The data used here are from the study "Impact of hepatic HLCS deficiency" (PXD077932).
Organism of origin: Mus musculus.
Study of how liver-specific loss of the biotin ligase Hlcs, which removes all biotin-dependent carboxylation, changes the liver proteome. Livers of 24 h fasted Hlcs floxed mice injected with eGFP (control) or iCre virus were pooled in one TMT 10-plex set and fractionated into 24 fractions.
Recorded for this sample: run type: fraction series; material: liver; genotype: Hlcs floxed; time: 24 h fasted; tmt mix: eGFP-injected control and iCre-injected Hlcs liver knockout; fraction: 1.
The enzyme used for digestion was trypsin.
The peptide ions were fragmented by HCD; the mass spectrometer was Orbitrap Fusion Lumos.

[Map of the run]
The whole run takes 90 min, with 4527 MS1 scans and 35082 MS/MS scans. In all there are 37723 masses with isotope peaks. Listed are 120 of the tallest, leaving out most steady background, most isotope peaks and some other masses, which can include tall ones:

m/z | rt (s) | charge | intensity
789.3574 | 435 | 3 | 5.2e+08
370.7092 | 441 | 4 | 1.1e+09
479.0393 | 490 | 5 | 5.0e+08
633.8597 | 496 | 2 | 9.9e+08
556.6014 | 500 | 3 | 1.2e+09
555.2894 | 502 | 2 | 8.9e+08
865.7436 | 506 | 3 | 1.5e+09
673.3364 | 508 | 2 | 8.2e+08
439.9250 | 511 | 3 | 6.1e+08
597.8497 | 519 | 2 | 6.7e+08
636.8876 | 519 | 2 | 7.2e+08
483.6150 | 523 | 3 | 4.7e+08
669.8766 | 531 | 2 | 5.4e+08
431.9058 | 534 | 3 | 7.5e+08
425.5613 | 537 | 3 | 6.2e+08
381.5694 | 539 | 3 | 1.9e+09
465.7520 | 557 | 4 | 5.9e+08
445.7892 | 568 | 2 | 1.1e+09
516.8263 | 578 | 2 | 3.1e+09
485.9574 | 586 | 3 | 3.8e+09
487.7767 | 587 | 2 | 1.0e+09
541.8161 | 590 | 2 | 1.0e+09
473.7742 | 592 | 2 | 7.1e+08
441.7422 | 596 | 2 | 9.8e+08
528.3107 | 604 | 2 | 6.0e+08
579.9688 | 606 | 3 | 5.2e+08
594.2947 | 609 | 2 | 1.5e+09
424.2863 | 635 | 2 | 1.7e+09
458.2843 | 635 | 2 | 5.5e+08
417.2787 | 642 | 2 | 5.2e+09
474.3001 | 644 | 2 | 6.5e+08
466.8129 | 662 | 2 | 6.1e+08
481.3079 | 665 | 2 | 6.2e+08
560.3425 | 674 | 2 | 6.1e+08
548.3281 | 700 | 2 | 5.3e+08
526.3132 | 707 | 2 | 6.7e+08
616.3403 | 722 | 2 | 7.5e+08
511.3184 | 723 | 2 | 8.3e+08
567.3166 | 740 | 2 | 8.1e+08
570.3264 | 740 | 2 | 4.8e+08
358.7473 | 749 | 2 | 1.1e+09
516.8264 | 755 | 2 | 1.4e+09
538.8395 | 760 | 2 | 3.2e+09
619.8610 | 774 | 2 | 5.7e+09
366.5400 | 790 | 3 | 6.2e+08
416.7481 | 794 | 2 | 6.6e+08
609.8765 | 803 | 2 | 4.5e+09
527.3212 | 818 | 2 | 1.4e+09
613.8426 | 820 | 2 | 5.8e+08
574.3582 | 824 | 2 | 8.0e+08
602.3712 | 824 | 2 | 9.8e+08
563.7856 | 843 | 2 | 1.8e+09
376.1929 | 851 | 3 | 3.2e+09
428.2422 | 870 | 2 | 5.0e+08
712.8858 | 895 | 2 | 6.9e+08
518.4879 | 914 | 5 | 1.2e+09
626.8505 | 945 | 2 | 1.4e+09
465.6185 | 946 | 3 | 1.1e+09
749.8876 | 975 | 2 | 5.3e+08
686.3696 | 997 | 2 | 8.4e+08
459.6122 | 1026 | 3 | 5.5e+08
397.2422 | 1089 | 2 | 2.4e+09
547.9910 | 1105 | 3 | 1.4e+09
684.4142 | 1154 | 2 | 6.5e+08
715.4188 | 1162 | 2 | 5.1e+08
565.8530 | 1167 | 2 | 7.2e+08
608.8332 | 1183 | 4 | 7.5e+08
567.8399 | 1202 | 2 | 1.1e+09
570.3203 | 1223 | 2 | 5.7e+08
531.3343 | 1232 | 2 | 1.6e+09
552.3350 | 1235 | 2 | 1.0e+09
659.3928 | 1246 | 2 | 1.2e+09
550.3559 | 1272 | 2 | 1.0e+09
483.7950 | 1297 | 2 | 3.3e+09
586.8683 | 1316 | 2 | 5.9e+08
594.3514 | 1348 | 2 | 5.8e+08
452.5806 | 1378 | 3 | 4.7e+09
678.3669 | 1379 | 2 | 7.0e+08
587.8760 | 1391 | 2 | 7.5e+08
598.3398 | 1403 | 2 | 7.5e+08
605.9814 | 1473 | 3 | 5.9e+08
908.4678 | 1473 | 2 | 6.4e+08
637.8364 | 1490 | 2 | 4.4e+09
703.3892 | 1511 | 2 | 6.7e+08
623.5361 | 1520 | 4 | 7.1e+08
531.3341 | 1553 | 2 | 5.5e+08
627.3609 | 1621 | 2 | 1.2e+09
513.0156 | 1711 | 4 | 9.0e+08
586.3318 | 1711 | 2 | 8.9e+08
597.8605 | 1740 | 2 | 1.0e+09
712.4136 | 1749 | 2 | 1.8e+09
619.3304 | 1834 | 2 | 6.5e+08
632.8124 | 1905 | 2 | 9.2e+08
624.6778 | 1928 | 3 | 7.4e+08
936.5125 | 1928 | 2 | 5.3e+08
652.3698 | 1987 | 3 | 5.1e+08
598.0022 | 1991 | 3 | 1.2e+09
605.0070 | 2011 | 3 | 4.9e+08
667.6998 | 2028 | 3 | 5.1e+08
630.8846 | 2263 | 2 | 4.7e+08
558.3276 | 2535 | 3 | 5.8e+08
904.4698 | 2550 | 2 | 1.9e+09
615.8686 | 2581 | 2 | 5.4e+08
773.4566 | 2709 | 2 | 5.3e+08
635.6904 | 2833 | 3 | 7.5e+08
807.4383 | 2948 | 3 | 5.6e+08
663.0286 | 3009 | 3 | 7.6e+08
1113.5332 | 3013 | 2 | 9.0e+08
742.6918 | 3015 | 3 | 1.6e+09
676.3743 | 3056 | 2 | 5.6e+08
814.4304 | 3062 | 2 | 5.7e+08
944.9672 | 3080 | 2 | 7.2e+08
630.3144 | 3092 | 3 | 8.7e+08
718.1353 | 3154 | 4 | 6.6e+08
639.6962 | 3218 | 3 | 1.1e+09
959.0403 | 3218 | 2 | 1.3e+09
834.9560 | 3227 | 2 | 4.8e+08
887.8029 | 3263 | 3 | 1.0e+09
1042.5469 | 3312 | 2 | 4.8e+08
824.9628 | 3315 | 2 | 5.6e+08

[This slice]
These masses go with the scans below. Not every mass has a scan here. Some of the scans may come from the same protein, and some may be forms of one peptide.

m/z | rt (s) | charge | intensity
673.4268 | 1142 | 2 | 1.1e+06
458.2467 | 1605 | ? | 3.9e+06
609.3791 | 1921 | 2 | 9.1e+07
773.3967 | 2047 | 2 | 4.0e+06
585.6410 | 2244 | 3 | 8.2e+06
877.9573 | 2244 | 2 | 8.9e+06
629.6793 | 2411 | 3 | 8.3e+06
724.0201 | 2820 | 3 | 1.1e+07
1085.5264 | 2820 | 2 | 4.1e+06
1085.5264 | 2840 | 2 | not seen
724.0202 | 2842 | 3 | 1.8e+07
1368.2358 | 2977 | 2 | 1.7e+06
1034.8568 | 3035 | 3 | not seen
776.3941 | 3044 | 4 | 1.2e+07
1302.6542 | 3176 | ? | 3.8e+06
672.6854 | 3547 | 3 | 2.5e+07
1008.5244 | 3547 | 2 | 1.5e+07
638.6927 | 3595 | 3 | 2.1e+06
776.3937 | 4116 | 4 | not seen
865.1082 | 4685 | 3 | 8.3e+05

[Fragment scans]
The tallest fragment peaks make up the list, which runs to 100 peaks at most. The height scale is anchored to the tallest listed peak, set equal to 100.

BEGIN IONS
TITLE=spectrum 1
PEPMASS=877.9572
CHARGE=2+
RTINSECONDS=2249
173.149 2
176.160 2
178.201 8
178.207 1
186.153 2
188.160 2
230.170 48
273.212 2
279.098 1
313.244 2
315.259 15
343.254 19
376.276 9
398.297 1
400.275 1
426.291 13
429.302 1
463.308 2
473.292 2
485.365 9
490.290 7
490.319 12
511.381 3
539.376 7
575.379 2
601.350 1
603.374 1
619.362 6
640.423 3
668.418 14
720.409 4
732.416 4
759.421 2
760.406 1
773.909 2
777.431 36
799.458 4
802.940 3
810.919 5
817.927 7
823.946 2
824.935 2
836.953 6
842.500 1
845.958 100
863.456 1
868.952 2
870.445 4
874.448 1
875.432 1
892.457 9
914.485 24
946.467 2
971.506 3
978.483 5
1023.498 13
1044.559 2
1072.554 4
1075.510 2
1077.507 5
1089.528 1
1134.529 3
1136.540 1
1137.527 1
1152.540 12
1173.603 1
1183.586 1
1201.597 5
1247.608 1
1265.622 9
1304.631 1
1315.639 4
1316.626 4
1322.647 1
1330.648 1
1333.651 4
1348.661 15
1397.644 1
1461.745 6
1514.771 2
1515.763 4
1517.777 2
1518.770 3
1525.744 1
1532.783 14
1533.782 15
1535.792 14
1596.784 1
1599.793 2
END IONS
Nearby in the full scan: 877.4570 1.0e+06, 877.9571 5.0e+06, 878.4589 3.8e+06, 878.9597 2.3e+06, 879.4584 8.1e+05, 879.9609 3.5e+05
Proposed peptide: [+229.1629]-LM[+15.9949]IEMDGTENK[+229.1629]
Estimated confidence: 0.99
Protein: Alpha-enolase (Eno1, P17182)
Annotated peaks:
  230.170 intact tag
  315.259 a1
  343.254 b1
  376.276 y1
  426.291 b2-CH4SO
  473.292 y2-NH3
  490.290 b2
  490.319 y2
  539.376 b3-CH4SO
  575.379 a3
  601.350 y3-H2O
  603.374 b3
  619.362 y3
  668.418 b4-CH4SO
  720.409 y4
  732.416 b4
  759.421 y5-H2O
  760.406 y5-NH3
  777.431 y5
  799.458 b5-CH4SO
  845.958 p-CH4SO^2
  863.456 b5
  868.952 p-H2O^2
  874.448 y6-H2O
  875.432 y6-NH3
  892.457 y6
  914.485 b6-CH4SO
  971.506 b7-CH4SO
  978.483 b6
  1023.498 y7
  1072.554 b8-CH4SO
  1134.529 y8-H2O
  1152.540 y8
  1201.597 b9-CH4SO
  1265.622 y9
  1315.639 b10-CH4SO
  1348.661 y10-CH4SO

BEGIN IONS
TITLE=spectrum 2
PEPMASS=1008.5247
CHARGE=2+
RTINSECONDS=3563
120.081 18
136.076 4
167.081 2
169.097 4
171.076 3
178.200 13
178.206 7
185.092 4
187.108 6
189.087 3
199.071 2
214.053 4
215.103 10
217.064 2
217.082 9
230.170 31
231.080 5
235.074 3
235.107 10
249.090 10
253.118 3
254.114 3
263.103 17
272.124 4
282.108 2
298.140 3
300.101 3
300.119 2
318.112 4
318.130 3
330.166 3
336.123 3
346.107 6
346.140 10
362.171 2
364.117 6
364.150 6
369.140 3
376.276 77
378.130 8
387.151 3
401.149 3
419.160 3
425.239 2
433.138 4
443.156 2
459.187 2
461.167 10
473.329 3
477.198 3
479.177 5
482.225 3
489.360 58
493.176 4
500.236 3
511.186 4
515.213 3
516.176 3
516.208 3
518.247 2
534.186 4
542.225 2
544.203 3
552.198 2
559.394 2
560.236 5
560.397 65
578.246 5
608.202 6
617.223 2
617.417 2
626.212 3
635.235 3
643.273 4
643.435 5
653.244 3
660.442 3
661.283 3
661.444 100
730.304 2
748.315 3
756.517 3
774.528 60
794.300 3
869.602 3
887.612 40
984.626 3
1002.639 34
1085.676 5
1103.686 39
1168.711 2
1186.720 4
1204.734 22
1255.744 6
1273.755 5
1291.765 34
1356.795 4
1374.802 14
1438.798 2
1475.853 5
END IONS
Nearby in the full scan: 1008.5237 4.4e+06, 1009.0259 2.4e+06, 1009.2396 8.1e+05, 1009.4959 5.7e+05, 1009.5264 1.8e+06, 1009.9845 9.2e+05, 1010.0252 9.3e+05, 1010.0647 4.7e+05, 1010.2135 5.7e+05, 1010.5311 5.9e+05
Proposed peptide: VDFDTM[+15.9949]STTDLLTALK[+229.1629]
Estimated confidence: 0.99
Protein: UDP-glucuronosyltransferase (Ugt2b1, Q8R084)
Annotated peaks:
  120.081 F immonium
  171.076 ST-H2O internal
  187.108 a2
  189.087 ST internal
  199.071 DT-H2O internal
  215.103 b2
  217.064 M[+15.9949]S-H2O internal
  217.082 DT internal
  230.170 intact tag
  231.080 TM[+15.9949]-H2O internal
  235.074 M[+15.9949]S internal
  235.107 DF-CO internal
  249.090 TM[+15.9949] internal
  263.103 DF internal
  300.119 TTD-H2O internal
  318.112 TM[+15.9949]S-H2O internal
  318.130 TTD internal
  330.166 TDL internal
  336.123 TM[+15.9949]S internal
  346.107 DTM[+15.9949]-H2O internal
  346.140 FDT-H2O internal
  362.171 b3
  364.117 DTM[+15.9949] internal
  364.150 FDT internal
  376.276 y1
  378.130 DFD internal
  459.187 b4-H2O
  477.198 b4
  479.177 DFDT internal
  489.360 y2
  511.186 FDTM[+15.9949] internal
  560.236 b5-H2O
  560.397 y3
  578.246 b5
  643.435 y4-H2O
  661.283 b6-CH4SO
  661.444 y4
  748.315 b7-CH4SO
  756.517 y5-H2O
  774.528 y5
  794.300 b7-H2O
  869.602 y6-H2O
  887.612 y6
  984.626 y7-H2O
  1002.639 y7
  1085.676 y8-H2O
  1103.686 y8
  1186.720 y9-H2O
  1204.734 y9
  1273.755 y10-H2O
  1291.765 y10
  1374.802 y11-CH4SO
  1438.798 y11
  1475.853 y12-CH4SO

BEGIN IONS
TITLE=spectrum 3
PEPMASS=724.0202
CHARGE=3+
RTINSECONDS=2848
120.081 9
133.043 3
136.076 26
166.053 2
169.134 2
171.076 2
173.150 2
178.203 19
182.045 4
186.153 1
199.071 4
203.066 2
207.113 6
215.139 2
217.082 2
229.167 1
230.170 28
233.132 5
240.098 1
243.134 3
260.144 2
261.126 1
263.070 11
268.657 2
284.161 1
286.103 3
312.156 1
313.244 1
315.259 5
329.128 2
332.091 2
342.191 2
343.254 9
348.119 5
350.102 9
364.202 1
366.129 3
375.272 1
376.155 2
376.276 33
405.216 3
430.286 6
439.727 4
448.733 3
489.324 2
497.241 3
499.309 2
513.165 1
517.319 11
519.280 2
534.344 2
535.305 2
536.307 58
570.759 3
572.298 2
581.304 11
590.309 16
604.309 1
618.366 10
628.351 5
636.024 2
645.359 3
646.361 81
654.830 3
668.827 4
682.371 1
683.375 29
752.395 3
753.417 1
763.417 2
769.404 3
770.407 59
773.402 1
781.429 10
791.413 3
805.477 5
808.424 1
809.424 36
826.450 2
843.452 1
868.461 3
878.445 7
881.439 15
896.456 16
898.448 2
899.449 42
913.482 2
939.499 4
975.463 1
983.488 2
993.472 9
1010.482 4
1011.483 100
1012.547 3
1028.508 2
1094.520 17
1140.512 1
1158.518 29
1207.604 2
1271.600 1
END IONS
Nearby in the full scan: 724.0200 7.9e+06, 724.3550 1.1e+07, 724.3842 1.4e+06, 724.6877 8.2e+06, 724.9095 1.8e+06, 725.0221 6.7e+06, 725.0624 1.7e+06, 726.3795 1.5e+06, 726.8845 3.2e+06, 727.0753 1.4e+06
Proposed peptide: [+229.1629]-ISSEYSDM[+15.9949]IESFC[+57.0215]K[+229.1629]
Estimated confidence: 0.99
Protein: UDP-glucuronosyltransferase (Ugt2b1, Q8R084)
Annotated peaks:
  120.081 F immonium
  133.043 C(cam) immonium
  136.076 Y immonium
  199.071 SE-H2O internal
  203.066 SD internal
  215.139 IE-CO internal
  217.082 SE internal
  230.170 intact tag
  233.132 M[+15.9949]I-CO internal
  243.134 IE internal
  260.144 y2-NH3^2
  261.126 M[+15.9949]I internal
  263.070 DM[+15.9949] internal
  268.657 y2^2
  315.259 a1
  332.091 SDM[+15.9949]-H2O internal
  342.191 y3^2
  343.254 b1
  348.119 YSD-H2O internal
  350.102 SDM[+15.9949] internal
  366.129 YSD internal
  376.155 DM[+15.9949]I internal
  376.276 y1
  430.286 b2
  489.324 a3
  499.309 b3-H2O
  513.165 YSDM[+15.9949] internal
  517.319 b3
  519.280 y2-NH3
  536.307 y2
  618.366 a4
  628.351 b4-H2O
  646.361 b4
  683.375 y3
  752.395 y4-H2O
  770.407 y4
  781.429 a5
  791.413 b5-H2O
  809.424 b5
  868.461 a6
  878.445 b6-H2O
  881.439 y5-H2O
  896.456 b6
  899.449 y5
  983.488 a7
  993.472 b7-H2O
  1011.483 b7
  1094.520 b8-CH4SO
  1140.512 b8-H2O
  1158.518 b8
  1207.604 b9-CH4SO
  1271.600 b9

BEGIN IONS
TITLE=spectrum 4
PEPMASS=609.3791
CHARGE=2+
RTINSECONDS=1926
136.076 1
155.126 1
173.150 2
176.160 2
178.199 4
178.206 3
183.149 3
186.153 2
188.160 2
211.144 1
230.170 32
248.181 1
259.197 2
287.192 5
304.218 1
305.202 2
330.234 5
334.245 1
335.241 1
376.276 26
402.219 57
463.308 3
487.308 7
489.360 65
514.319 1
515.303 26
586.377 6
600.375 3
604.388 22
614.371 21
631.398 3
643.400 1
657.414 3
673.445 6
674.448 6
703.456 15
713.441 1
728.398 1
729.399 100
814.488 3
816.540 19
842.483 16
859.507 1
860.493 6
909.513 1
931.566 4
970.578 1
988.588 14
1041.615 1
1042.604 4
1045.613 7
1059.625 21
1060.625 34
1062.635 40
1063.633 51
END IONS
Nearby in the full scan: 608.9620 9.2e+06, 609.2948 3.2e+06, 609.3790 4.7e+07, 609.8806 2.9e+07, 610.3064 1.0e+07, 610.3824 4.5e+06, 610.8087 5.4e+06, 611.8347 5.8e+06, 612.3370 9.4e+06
Proposed peptide: [+229.1629]-GDIVDIK[+229.1629]
Estimated confidence: 0.99
Protein: Large ribosomal subunit protein eL21 (Rpl21, O09167)
Annotated peaks:
  230.170 intact tag
  259.197 a1
  287.192 b1
  376.276 y1
  402.219 b2
  487.308 a3
  489.360 y2
  515.303 b3
  586.377 y3-H2O
  600.375 p-H2O^2
  604.388 y3
  614.371 b4
  703.456 y4
  729.399 b5
  814.488 a6
  816.540 y5
  842.483 b6
  931.566 y6

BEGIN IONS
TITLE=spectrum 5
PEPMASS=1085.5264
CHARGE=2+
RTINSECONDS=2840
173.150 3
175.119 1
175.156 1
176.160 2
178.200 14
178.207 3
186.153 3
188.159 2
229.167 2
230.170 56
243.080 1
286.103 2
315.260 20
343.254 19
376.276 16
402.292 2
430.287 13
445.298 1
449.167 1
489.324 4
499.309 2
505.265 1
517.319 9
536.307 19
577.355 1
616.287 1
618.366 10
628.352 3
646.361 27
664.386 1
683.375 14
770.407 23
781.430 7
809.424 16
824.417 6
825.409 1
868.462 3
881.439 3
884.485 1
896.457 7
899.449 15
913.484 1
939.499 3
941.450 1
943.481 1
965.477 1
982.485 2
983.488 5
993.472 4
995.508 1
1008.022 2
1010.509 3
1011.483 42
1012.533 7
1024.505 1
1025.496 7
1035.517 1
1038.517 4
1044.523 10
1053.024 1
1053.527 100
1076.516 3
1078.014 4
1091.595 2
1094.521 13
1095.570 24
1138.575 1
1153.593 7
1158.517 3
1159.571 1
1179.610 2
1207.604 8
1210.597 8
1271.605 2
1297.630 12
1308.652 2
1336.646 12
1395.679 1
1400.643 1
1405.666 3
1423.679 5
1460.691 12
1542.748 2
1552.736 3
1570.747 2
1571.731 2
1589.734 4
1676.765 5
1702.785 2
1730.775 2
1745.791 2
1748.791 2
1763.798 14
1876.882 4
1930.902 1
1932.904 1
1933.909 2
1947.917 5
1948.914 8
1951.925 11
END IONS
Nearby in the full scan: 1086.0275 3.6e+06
The same neutral mass as scan 3, in a different charge state and at about the same time. Recurring here: that scan's b7, b8, b9, y1, y2, y3, y4 and y5.
Proposed peptide: [+229.1629]-ISSEYSDM[+15.9949]IESFC[+57.0215]K[+229.1629]
Estimated confidence: 0.99
Protein: UDP-glucuronosyltransferase (Ugt2b1, Q8R084)
Annotated peaks:
  230.170 intact tag
  315.260 a1
  343.254 b1
  376.276 y1
  402.292 a2
  430.287 b2
  489.324 a3
  499.309 b3-H2O
  517.319 b3
  536.307 y2
  618.366 a4
  628.352 b4-H2O
  646.361 b4
  683.375 y3
  770.407 y4
  781.430 a5
  809.424 b5
  868.462 a6
  881.439 y5-H2O
  896.457 b6
  899.449 y5
  983.488 a7
  993.472 b7-H2O
  995.508 y6-NH3
  1011.483 b7
  1012.533 y6
  1053.527 p-CH4SO^2
  1076.516 p-H2O^2
  1094.521 b8-CH4SO
  1095.570 y7-CH4SO
  1158.517 b8
  1159.571 y7
  1207.604 b9-CH4SO
  1210.597 y8-CH4SO
  1271.605 b9
  1297.630 y9-CH4SO
  1336.646 b10-CH4SO
  1400.643 b10
  1423.679 b11-CH4SO
  1460.691 y10-CH4SO
  1570.747 b12-CH4SO
  1589.734 y11-CH4SO
  1676.765 y12-CH4SO
  1730.775 b13-CH4SO
  1763.798 y13-CH4SO

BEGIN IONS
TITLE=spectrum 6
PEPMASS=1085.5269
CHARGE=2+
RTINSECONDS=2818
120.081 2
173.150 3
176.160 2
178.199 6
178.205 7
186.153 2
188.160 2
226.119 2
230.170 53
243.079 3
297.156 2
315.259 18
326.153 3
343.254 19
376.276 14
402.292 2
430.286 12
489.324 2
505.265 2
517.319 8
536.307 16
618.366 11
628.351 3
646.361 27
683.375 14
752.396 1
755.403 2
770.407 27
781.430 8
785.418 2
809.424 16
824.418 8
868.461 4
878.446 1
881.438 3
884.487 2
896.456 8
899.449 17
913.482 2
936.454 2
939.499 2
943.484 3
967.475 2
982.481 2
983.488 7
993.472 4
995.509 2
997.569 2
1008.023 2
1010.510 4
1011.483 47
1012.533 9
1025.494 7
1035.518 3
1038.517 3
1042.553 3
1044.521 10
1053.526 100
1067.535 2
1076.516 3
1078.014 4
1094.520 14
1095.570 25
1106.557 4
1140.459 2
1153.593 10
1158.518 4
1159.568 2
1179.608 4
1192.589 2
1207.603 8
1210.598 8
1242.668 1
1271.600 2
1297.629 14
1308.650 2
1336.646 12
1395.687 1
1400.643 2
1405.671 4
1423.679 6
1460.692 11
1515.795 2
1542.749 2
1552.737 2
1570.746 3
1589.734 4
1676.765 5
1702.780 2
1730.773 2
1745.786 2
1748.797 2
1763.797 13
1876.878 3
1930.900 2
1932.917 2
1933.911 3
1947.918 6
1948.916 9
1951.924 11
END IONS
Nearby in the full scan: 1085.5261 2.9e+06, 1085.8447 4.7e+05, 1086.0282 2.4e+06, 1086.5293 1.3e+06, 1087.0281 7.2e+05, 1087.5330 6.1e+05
The same neutral mass as scan 3, at another charge. Recurring here: that scan's b7, b8, b9, y1, y2, y3, y4 and y5.
Proposed peptide: [+229.1629]-ISSEYSDM[+15.9949]IESFC[+57.0215]K[+229.1629]
Estimated confidence: 0.99
Protein: UDP-glucuronosyltransferase (Ugt2b1, Q8R084)
Annotated peaks:
  120.081 F immonium
  230.170 intact tag
  315.259 a1
  343.254 b1
  376.276 y1
  402.292 a2
  430.286 b2
  489.324 a3
  517.319 b3
  536.307 y2
  618.366 a4
  628.351 b4-H2O
  646.361 b4
  683.375 y3
  752.396 y4-H2O
  770.407 y4
  781.430 a5
  809.424 b5
  868.461 a6
  878.446 b6-H2O
  881.438 y5-H2O
  896.456 b6
  899.449 y5
  983.488 a7
  993.472 b7-H2O
  995.509 y6-NH3
  1011.483 b7
  1012.533 y6
  1053.526 p-CH4SO^2
  1076.516 p-H2O^2
  1094.520 b8-CH4SO
  1095.570 y7-CH4SO
  1158.518 b8
  1159.568 y7
  1207.603 b9-CH4SO
  1210.598 y8-CH4SO
  1271.600 b9
  1297.629 y9-CH4SO
  1336.646 b10-CH4SO
  1400.643 b10
  1423.679 b11-CH4SO
  1460.692 y10-CH4SO
  1570.746 b12-CH4SO
  1589.734 y11-CH4SO
  1676.765 y12-CH4SO
  1730.773 b13-CH4SO
  1763.797 y13-CH4SO

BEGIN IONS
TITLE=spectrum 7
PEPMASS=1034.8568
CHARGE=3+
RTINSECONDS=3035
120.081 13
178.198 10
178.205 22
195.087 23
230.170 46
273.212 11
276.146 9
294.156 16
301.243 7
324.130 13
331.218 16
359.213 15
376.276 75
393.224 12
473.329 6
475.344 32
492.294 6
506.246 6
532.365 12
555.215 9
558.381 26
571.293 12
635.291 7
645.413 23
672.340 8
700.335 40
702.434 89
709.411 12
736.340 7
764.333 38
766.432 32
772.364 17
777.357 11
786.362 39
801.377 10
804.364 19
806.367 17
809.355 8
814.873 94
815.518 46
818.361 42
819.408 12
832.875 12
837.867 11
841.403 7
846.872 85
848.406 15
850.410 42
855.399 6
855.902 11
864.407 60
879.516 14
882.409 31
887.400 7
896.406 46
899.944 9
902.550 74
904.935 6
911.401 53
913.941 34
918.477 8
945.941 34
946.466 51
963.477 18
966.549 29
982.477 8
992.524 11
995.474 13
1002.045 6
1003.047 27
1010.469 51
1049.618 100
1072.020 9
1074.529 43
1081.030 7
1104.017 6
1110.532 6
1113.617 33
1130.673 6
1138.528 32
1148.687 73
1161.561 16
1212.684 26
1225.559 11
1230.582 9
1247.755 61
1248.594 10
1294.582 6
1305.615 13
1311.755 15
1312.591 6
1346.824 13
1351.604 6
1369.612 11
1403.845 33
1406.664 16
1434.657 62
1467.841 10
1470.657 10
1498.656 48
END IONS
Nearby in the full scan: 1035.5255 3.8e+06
Proposed peptide: [+229.1629]-EM[+15.9949]EEFVQSSGEHGVVVFSLGSM[+15.9949]VK[+229.1629]
Estimated confidence: 0.99
Protein: UDP-glucuronosyltransferase (Ugt2b1, Q8R084)
Annotated peaks:
  120.081 F immonium
  230.170 intact tag
  294.156 HGV internal
  324.130 GEH internal
  331.218 a1
  359.213 b1
  376.276 y1
  393.224 HGVV internal
  475.344 y2
  506.246 b2
  558.381 y3-CH4SO
  571.293 b3-CH4SO
  635.291 b3
  645.413 y4-CH4SO
  700.335 b4-CH4SO
  702.434 y5-CH4SO
  709.411 y4
  736.340 a4
  764.333 b4
  766.432 y5
  809.355 b12-H2O^2
  815.518 y6-CH4SO
  818.361 b12^2
  837.867 b13-H2O^2
  846.872 b13^2
  879.516 y6
  887.400 b14-H2O^2
  896.406 b14^2
  902.550 y7-CH4SO
  911.401 b5
  945.941 b15^2
  946.466 b6-CH4SO
  966.549 y7
  982.477 a6
  995.474 b16^2
  1010.469 b6
  1049.618 y8-CH4SO
  1074.529 b7-CH4SO
  1104.017 b18-NH3^2
  1110.532 a7
  1113.617 y8
  1138.528 b7
  1148.687 y9-CH4SO
  1161.561 b8-CH4SO
  1212.684 y9
  1225.559 b8
  1247.755 y10-CH4SO
  1248.594 b9-CH4SO
  1294.582 b9-H2O
  1305.615 b22-H2O^2
  1311.755 y10
  1312.591 b9
  1346.824 y11-CH4SO
  1351.604 b10-H2O
  1369.612 b10
  1403.845 y12-CH4SO
  1434.657 b11-CH4SO
  1467.841 y12
  1470.657 a11
  1498.656 b11

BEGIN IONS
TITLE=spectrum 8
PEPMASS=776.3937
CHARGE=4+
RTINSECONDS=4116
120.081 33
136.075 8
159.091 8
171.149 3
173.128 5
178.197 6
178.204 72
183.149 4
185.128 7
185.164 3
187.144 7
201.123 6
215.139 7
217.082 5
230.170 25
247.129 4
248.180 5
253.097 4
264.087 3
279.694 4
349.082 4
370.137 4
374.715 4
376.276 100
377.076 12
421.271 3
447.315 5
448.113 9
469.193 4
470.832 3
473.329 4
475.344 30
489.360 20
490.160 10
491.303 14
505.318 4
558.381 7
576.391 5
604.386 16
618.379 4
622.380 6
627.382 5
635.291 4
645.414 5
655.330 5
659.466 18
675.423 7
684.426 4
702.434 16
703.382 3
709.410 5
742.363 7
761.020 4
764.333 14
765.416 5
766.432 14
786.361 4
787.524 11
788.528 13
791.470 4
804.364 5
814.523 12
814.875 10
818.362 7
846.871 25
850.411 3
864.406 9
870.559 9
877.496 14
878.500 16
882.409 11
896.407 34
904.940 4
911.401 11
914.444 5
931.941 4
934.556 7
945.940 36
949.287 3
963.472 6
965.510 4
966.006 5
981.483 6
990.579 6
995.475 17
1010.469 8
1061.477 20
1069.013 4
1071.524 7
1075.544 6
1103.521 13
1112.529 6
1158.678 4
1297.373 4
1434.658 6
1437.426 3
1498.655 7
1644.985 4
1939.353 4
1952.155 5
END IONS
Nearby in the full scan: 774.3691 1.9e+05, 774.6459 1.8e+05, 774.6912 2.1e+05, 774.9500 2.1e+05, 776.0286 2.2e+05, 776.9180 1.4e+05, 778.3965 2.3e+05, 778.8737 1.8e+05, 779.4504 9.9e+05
Same neutral mass as scan 7, in a different charge state, but 18 min later. Recurring here: that scan's b13^2, b14^2, b15^2, b16^2, y1, y2, y4 and y5.
Proposed peptide: [+229.1629]-EM[+15.9949]EEFVQSSGEHGVVVFSLGSM[+15.9949]VK[+229.1629]
Estimated confidence: 0.99
Protein: UDP-glucuronosyltransferase (Ugt2b1, Q8R084)
Annotated peaks:
  120.081 F immonium
  230.170 intact tag
  374.715 y5-H2O^2
  376.276 y1
  475.344 y2
  558.381 y3-CH4SO
  622.380 y3
  635.291 b3
  645.414 y4-CH4SO
  702.434 y5-CH4SO
  709.410 y4
  764.333 b4
  766.432 y5
  818.362 b12^2
  846.871 b13^2
  896.407 b14^2
  911.401 b5
  945.940 b15^2
  995.475 b16^2
  1010.469 b6
  1069.013 b17^2
  1103.521 b18-H2O^2
  1112.529 b18^2
  1434.658 b11-CH4SO
  1498.655 b11

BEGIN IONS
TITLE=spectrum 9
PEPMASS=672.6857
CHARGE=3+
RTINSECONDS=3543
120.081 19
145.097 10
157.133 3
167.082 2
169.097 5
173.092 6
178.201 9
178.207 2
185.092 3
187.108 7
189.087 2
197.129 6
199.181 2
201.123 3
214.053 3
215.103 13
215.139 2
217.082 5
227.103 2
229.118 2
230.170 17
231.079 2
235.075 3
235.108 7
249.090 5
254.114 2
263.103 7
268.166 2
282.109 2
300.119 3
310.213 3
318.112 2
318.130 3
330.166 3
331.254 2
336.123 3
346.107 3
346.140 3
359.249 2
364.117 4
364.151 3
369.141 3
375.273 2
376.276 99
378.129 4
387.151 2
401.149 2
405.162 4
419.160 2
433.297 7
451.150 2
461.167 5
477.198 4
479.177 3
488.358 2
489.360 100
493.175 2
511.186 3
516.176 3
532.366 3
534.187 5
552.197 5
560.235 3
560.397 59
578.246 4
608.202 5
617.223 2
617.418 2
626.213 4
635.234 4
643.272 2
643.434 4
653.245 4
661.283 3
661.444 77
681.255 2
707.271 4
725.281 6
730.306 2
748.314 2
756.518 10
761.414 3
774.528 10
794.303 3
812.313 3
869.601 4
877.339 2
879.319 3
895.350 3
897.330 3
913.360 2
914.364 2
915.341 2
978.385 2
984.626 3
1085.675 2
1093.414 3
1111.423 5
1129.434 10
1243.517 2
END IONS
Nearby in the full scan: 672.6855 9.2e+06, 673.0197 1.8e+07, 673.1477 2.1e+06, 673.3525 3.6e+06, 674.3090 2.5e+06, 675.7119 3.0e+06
The same neutral mass as scan 2, at another charge and at about the same time. Recurring here: scan 2's b2, b4, b5, y1, y2, y3, y4 and y5.
Proposed peptide: VDFDTM[+15.9949]STTDLLTALK[+229.1629]
Estimated confidence: 0.99
Protein: UDP-glucuronosyltransferase (Ugt2b1, Q8R084)
Annotated peaks:
  120.081 F immonium
  145.097 TA-CO internal
  173.092 TA internal
  187.108 a2
  189.087 ST internal
  197.129 LT-H2O internal
  201.123 DL-CO internal
  215.103 b2
  215.139 LT internal
  217.082 DT internal
  229.118 DL internal
  230.170 intact tag
  231.079 TM[+15.9949]-H2O internal
  235.075 M[+15.9949]S internal
  235.108 DF-CO internal
  249.090 TM[+15.9949] internal
  263.103 DF internal
  300.119 TTD-H2O internal
  318.112 TM[+15.9949]S-H2O internal
  318.130 TTD internal
  330.166 TDL internal
  336.123 TM[+15.9949]S internal
  346.107 DTM[+15.9949]-H2O internal
  346.140 FDT-H2O internal
  359.249 y1-NH3
  364.117 DTM[+15.9949] internal
  364.151 FDT internal
  376.276 y1
  378.129 DFD internal
  405.162 STTD internal
  451.150 DTM[+15.9949]S internal
  477.198 b4
  479.177 DFDT internal
  489.360 y2
  511.186 FDTM[+15.9949] internal
  560.235 b5-H2O
  560.397 y3
  578.246 b5
  643.434 y4-H2O
  661.283 b6-CH4SO
  661.444 y4
  707.271 b6-H2O
  725.281 b6
  748.314 b7-CH4SO
  756.518 y5-H2O
  774.528 y5
  794.303 b7-H2O
  812.313 b7
  869.601 y6-H2O
  895.350 b8-H2O
  913.360 b8
  914.364 b8 isotope
  984.626 y7-H2O
  1085.675 y8-H2O
  1111.423 b10-H2O
  1129.434 b10

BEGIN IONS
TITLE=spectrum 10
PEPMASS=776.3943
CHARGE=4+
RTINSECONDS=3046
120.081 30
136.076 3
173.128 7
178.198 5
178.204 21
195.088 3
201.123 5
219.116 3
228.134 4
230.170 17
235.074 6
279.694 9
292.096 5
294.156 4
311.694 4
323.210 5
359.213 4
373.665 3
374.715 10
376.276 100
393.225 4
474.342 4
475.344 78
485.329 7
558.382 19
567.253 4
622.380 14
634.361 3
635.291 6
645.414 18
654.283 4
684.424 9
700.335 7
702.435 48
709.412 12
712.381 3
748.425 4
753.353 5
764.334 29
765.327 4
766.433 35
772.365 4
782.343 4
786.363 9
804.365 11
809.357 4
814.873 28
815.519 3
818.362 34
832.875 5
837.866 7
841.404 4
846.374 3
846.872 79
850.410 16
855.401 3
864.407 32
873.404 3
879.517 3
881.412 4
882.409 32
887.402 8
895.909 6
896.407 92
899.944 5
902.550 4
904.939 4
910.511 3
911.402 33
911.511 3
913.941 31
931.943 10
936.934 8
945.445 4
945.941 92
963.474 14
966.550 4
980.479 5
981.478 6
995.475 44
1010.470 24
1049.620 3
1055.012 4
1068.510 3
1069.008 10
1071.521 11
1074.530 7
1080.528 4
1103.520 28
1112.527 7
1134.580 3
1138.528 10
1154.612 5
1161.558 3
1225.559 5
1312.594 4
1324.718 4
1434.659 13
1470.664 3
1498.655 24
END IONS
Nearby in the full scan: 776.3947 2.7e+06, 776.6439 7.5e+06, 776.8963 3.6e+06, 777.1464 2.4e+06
Same neutral mass as scan 7, in a different charge state and at about the same time. Shared peaks include scan 7's b15^2, b16^2, y1, y2, y4, y5, y6 and y7.
Proposed peptide: [+229.1629]-EM[+15.9949]EEFVQSSGEHGVVVFSLGSM[+15.9949]VK[+229.1629]
Estimated confidence: 0.99
Protein: UDP-glucuronosyltransferase (Ugt2b1, Q8R084)
Annotated peaks:
  120.081 F immonium
  173.128 SL-CO internal
  195.088 HG internal
  201.123 SL internal
  228.134 VQ internal
  230.170 intact tag
  235.074 SM[+15.9949] internal
  279.694 y3-CH4SO^2
  292.096 GSM[+15.9949] internal
  294.156 HGV internal
  311.694 y3^2
  359.213 b1
  374.715 y5-H2O^2
  376.276 y1
  393.225 HGVV internal
  475.344 y2
  558.382 y3-CH4SO
  622.380 y3
  635.291 b3
  645.414 y4-CH4SO
  700.335 b4-CH4SO
  702.435 y5-CH4SO
  709.412 y4
  748.425 y5-H2O
  764.334 b4
  766.433 y5
  809.357 b12-H2O^2
  815.519 y6-CH4SO
  818.362 b12^2
  837.866 b13-H2O^2
  846.872 b13^2
  879.517 y6
  887.402 b14-H2O^2
  896.407 b14^2
  902.550 y7-CH4SO
  911.402 b5
  936.934 b15-H2O^2
  945.941 b15^2
  966.550 y7
  995.475 b16^2
  1010.470 b6
  1049.620 y8-CH4SO
  1069.008 b17^2
  1074.530 b7-CH4SO
  1103.520 b18-H2O^2
  1112.527 b18^2
  1138.528 b7
  1161.558 b8-CH4SO
  1225.559 b8
  1312.594 b9
  1434.659 b11-CH4SO
  1470.664 a11
  1498.655 b11

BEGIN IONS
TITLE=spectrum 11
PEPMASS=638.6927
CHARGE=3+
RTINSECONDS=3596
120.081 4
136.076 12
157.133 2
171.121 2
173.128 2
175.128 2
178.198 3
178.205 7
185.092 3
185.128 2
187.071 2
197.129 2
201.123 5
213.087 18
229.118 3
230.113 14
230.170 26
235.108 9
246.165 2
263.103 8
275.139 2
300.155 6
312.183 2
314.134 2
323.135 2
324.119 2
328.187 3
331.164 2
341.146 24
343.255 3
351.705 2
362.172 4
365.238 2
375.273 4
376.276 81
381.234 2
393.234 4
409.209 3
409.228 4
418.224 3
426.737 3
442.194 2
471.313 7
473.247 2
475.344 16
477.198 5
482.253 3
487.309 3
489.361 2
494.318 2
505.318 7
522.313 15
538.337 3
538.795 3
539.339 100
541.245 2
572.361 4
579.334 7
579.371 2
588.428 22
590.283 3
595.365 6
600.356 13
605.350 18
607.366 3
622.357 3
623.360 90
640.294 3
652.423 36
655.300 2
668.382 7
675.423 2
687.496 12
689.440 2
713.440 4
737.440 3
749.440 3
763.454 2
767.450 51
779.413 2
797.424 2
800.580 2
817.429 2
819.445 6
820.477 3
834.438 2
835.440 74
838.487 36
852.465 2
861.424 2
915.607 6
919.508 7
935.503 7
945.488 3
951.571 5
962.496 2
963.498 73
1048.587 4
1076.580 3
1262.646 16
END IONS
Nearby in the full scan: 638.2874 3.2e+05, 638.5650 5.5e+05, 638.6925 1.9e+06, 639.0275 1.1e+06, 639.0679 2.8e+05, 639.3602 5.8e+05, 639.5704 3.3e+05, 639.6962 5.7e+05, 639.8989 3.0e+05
Proposed peptide: unidentified

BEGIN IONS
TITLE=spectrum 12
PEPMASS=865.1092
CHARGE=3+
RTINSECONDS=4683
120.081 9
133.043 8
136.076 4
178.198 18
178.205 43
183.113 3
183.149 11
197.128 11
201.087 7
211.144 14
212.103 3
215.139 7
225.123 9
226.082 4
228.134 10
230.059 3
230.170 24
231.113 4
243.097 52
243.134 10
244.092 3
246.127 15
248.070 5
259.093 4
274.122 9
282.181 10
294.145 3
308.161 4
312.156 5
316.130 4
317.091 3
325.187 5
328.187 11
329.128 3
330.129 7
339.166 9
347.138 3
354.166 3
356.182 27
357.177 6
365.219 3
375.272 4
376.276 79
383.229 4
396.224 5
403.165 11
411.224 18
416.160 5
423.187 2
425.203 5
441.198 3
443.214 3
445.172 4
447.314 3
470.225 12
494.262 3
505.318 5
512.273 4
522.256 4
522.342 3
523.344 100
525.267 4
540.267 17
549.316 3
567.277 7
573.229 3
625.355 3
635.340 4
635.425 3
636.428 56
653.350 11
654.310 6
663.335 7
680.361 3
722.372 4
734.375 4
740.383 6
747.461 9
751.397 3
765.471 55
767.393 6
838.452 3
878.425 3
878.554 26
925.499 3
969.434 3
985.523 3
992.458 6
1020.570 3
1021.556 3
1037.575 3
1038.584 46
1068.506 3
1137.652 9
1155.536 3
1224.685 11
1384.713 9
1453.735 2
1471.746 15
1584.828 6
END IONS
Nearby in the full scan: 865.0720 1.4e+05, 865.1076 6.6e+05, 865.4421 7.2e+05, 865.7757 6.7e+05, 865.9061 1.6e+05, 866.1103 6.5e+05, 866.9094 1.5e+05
Proposed peptide: [+42.0106]-AELNPLAEELSC[+57.0215]SVC[+57.0215]LELFK[+229.1629]
Estimated confidence: 0.99
Protein: E3 ubiquitin/ISG15 ligase TRIM25 (Trim25, Q61510)
Annotated peaks:
  120.081 F immonium
  133.043 C(cam) immonium
  183.149 PL-CO internal
  201.087 AE internal
  211.144 PL internal
  212.103 NP internal
  215.139 EL-CO internal
  225.123 EL-H2O internal
  228.134 LN internal
  230.059 SC[+57.0215]-H2O internal
  230.170 intact tag
  243.097 b2
  243.134 EL internal
  246.127 C[+57.0215]L-CO internal
  248.070 SC[+57.0215] internal
  259.093 EE internal
  274.122 C[+57.0215]L internal
  282.181 PLA internal
  325.187 LNP internal
  328.187 a3
  329.128 C[+57.0215]SV-H2O internal
  330.129 AEE internal
  339.166 ELN-H2O internal
  347.138 C[+57.0215]SV internal
  356.182 b3
  357.177 ELN internal
  376.276 y1
  396.224 NPLA internal
  403.165 C[+57.0215]LE internal
  411.224 PLAE internal
  443.214 LAEE internal
  470.225 b4
  523.344 y2
  540.267 PLAEE internal
  567.277 b5
  636.428 y3
  653.350 PLAEEL internal
  663.335 b6-NH3
  680.361 b6
  734.375 b7-NH3
  747.461 y4-H2O
  751.397 b7
  765.471 y4
  878.554 y5
  992.458 b9-NH3
  1020.570 y6-H2O
  1021.556 y6-NH3
  1038.584 y6
  1137.652 y7
  1224.685 y8
  1384.713 y9
  1453.735 y10-H2O
  1471.746 y10
  1584.828 y11

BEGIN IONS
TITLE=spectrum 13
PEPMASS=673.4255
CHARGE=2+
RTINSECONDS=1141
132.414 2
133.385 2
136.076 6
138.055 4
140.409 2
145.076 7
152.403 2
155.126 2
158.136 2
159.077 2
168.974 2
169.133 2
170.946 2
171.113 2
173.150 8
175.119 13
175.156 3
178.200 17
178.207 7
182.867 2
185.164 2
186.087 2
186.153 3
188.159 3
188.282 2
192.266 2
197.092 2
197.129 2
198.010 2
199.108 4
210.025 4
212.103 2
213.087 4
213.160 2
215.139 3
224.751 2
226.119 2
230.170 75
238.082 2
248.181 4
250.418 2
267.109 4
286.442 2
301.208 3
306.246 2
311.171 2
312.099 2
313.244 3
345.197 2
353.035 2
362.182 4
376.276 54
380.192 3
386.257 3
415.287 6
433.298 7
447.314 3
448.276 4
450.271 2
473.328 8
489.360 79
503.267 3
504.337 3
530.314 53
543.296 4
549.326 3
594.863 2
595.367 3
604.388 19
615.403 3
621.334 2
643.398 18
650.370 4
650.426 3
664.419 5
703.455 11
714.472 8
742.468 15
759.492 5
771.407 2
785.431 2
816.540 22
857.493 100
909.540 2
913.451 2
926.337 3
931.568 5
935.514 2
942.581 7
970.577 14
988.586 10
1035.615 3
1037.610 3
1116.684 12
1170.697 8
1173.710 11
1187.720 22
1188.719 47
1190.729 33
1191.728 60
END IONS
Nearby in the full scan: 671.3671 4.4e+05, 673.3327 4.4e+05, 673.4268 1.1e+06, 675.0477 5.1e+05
Against scan 4, the neutral mass is about 128.09 Da heavier. The peaks in common include scan 4's y1, y2, y3, y4, y5 and y6. Moved by the same mass: scan 4's b1 to 415.287 (b2 here), b2 to 530.314 (b3 here), b3 to 643.398 (b4 here), b4 to 742.468 (b5 here), b5 to 857.493 (b6 here).
Proposed peptide: K[+229.1629]GDIVDIK[+229.1629]
Estimated confidence: 0.95
Protein: Large ribosomal subunit protein eL21 (Rpl21, O09167)
Annotated peaks:
  185.164 IV-CO internal
  213.160 IV internal
  230.170 intact tag
  376.276 y1
  415.287 b2
  489.360 y2
  530.314 b3
  604.388 y3
  615.403 a4
  643.398 b4
  664.419 p-H2O^2
  703.455 y4
  714.472 a5
  742.468 b5
  816.540 y5
  857.493 b6
  931.568 y6
  942.581 a7
  970.577 b7
  988.586 y7

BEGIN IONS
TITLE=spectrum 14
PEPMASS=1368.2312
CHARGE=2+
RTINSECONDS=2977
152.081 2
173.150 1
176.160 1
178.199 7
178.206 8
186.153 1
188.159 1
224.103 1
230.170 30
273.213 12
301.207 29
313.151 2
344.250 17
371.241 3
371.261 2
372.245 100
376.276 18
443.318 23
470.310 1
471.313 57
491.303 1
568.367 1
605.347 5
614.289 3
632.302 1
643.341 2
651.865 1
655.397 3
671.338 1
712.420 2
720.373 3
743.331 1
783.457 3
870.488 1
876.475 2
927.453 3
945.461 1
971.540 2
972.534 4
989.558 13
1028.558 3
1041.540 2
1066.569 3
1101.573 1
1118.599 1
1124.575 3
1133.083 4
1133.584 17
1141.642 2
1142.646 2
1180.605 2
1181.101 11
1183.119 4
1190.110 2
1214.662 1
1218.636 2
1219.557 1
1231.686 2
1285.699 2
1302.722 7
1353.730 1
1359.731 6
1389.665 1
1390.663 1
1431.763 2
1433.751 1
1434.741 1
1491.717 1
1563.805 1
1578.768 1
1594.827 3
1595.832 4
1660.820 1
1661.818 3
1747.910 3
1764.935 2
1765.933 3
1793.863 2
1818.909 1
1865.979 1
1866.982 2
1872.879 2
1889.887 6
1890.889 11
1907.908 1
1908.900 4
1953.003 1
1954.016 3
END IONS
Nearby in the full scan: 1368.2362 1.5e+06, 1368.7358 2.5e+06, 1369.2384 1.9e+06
Proposed peptide: [+229.1629]-AAVPSGASTGIYEALELRDNDK[+229.1629]
Estimated confidence: 0.99
Protein: Alpha-enolase (Eno1, P17182)
Annotated peaks:
  230.170 intact tag
  273.213 a1
  301.207 b1
  313.151 PSGA internal
  344.250 a2
  372.245 b2
  376.276 y1
  443.318 a3
  471.313 b3
  491.303 y2
  568.367 b4
  605.347 y3
  655.397 b5
  712.420 b6
  720.373 y4
  783.457 b7
  870.488 b8
  876.475 y5
  971.540 b9
  972.534 y6-NH3
  989.558 y6
  1028.558 b10
  1101.573 y7-NH3
  1118.599 y7
  1124.575 y19-NH3^2
  1133.083 y19^2
  1141.642 b11
  1142.646 b11 isotope
  1180.605 b21^2
  1214.662 y8-NH3
  1231.686 y8
  1285.699 y9-NH3
  1302.722 y9
  1359.731 p-NH3^2
  1431.763 y10
  1433.751 b13
  1594.827 y11
  1595.832 y11 isotope
  1747.910 y13-NH3
  1764.935 y13
  1765.933 y13 isotope
  1865.979 y14
  1866.982 y14 isotope
  1953.003 y15
  1954.016 y15 isotope

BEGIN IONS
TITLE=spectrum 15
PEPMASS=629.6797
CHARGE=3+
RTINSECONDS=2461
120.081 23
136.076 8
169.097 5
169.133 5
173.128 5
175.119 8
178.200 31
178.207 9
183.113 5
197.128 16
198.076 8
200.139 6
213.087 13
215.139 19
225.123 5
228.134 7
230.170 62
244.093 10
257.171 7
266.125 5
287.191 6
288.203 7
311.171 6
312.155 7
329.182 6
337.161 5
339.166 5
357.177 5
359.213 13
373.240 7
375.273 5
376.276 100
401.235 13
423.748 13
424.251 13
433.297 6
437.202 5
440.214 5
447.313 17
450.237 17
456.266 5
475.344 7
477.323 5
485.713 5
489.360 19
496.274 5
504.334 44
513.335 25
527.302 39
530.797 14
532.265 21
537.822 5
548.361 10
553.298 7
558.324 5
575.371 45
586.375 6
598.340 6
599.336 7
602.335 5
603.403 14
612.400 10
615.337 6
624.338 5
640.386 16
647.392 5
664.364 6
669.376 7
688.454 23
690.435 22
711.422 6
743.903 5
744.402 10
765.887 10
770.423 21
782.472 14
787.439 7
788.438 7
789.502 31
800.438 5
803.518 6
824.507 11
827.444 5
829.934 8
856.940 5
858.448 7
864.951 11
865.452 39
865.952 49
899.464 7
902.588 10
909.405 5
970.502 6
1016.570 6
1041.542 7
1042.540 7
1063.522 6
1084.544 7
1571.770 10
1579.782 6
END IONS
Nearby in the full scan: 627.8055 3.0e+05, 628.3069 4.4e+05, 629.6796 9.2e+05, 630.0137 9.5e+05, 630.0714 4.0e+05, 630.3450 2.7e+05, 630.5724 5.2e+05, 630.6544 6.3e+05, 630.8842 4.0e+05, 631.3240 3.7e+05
Proposed peptide: [+229.1629]-GNPTVEVDLYTAK[+229.1629] plus a sodium ion in place of a proton (+21.982 Da), site not determined
Estimated confidence: 0.90
Protein: Alpha-enolase (Eno1, P17182) (or a close relative)
Annotated peaks:
  136.076 Y immonium
  230.170 intact tag
  287.191 b1
  373.240 a2
  376.276 y1
  401.235 b2
  447.313 y2
  496.274 y11^3
  530.797 y7^2
  548.361 y3
  599.336 b4
  711.422 y4
  743.903 y11^2
  824.507 y5
  827.444 b6
  1063.522 b8

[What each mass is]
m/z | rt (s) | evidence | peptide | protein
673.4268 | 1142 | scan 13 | K[+229.1629]GDIVDIK[+229.1629] | Rpl21
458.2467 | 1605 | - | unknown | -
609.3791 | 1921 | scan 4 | [+229.1629]-GDIVDIK[+229.1629] | Rpl21
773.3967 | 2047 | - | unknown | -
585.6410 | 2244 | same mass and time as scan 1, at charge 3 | [+229.1629]-LM[+15.9949]IEMDGTENK[+229.1629] | Eno1
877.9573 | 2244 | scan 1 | [+229.1629]-LM[+15.9949]IEMDGTENK[+229.1629] | Eno1
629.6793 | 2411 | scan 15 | [+229.1629]-GNPTVEVDLYTAK[+229.1629], carrying a sodium ion in place of a proton (+21.982 Da) at an undetermined site | Eno1 (or a close relative)
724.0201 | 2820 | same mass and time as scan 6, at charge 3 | [+229.1629]-ISSEYSDM[+15.9949]IESFC[+57.0215]K[+229.1629] | Ugt2b1
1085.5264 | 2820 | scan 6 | [+229.1629]-ISSEYSDM[+15.9949]IESFC[+57.0215]K[+229.1629] | Ugt2b1
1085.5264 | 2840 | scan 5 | [+229.1629]-ISSEYSDM[+15.9949]IESFC[+57.0215]K[+229.1629] | Ugt2b1
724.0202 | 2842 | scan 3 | [+229.1629]-ISSEYSDM[+15.9949]IESFC[+57.0215]K[+229.1629] | Ugt2b1
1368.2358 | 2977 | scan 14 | [+229.1629]-AAVPSGASTGIYEALELRDNDK[+229.1629] | Eno1
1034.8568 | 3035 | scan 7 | [+229.1629]-EM[+15.9949]EEFVQSSGEHGVVVFSLGSM[+15.9949]VK[+229.1629] | Ugt2b1
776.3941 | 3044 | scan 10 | [+229.1629]-EM[+15.9949]EEFVQSSGEHGVVVFSLGSM[+15.9949]VK[+229.1629] | Ugt2b1
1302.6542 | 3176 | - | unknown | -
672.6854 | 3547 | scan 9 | VDFDTM[+15.9949]STTDLLTALK[+229.1629] | Ugt2b1
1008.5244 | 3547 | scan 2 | VDFDTM[+15.9949]STTDLLTALK[+229.1629] | Ugt2b1
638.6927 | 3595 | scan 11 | unknown | -
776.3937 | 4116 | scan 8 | [+229.1629]-EM[+15.9949]EEFVQSSGEHGVVVFSLGSM[+15.9949]VK[+229.1629] | Ugt2b1
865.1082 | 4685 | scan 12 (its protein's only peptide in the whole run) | [+42.0106]-AELNPLAEELSC[+57.0215]SVC[+57.0215]LELFK[+229.1629] | Trim25 (rests on one peptide)

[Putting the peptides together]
- Scans 1, 14 and 15: 3 peptides of Alpha-enolase (Eno1, P17182). These scans cover residues 16-28, 33-54 and 93-103 of its 434 residues. 1 of the peptides could also come from a close relative.
- Scans 2, 3, 5, 6, 7, 8, 9 and 10: 3 peptides of UDP-glucuronosyltransferase (Ugt2b1, Q8R084). These scans cover residues 116-129, 292-315 and 416-431 of its 529 residues.
- Scans 4 and 13: 2 peptides of Large ribosomal subunit protein eL21 (Rpl21, O09167). These scans cover residues 36-43 of its 160 residues.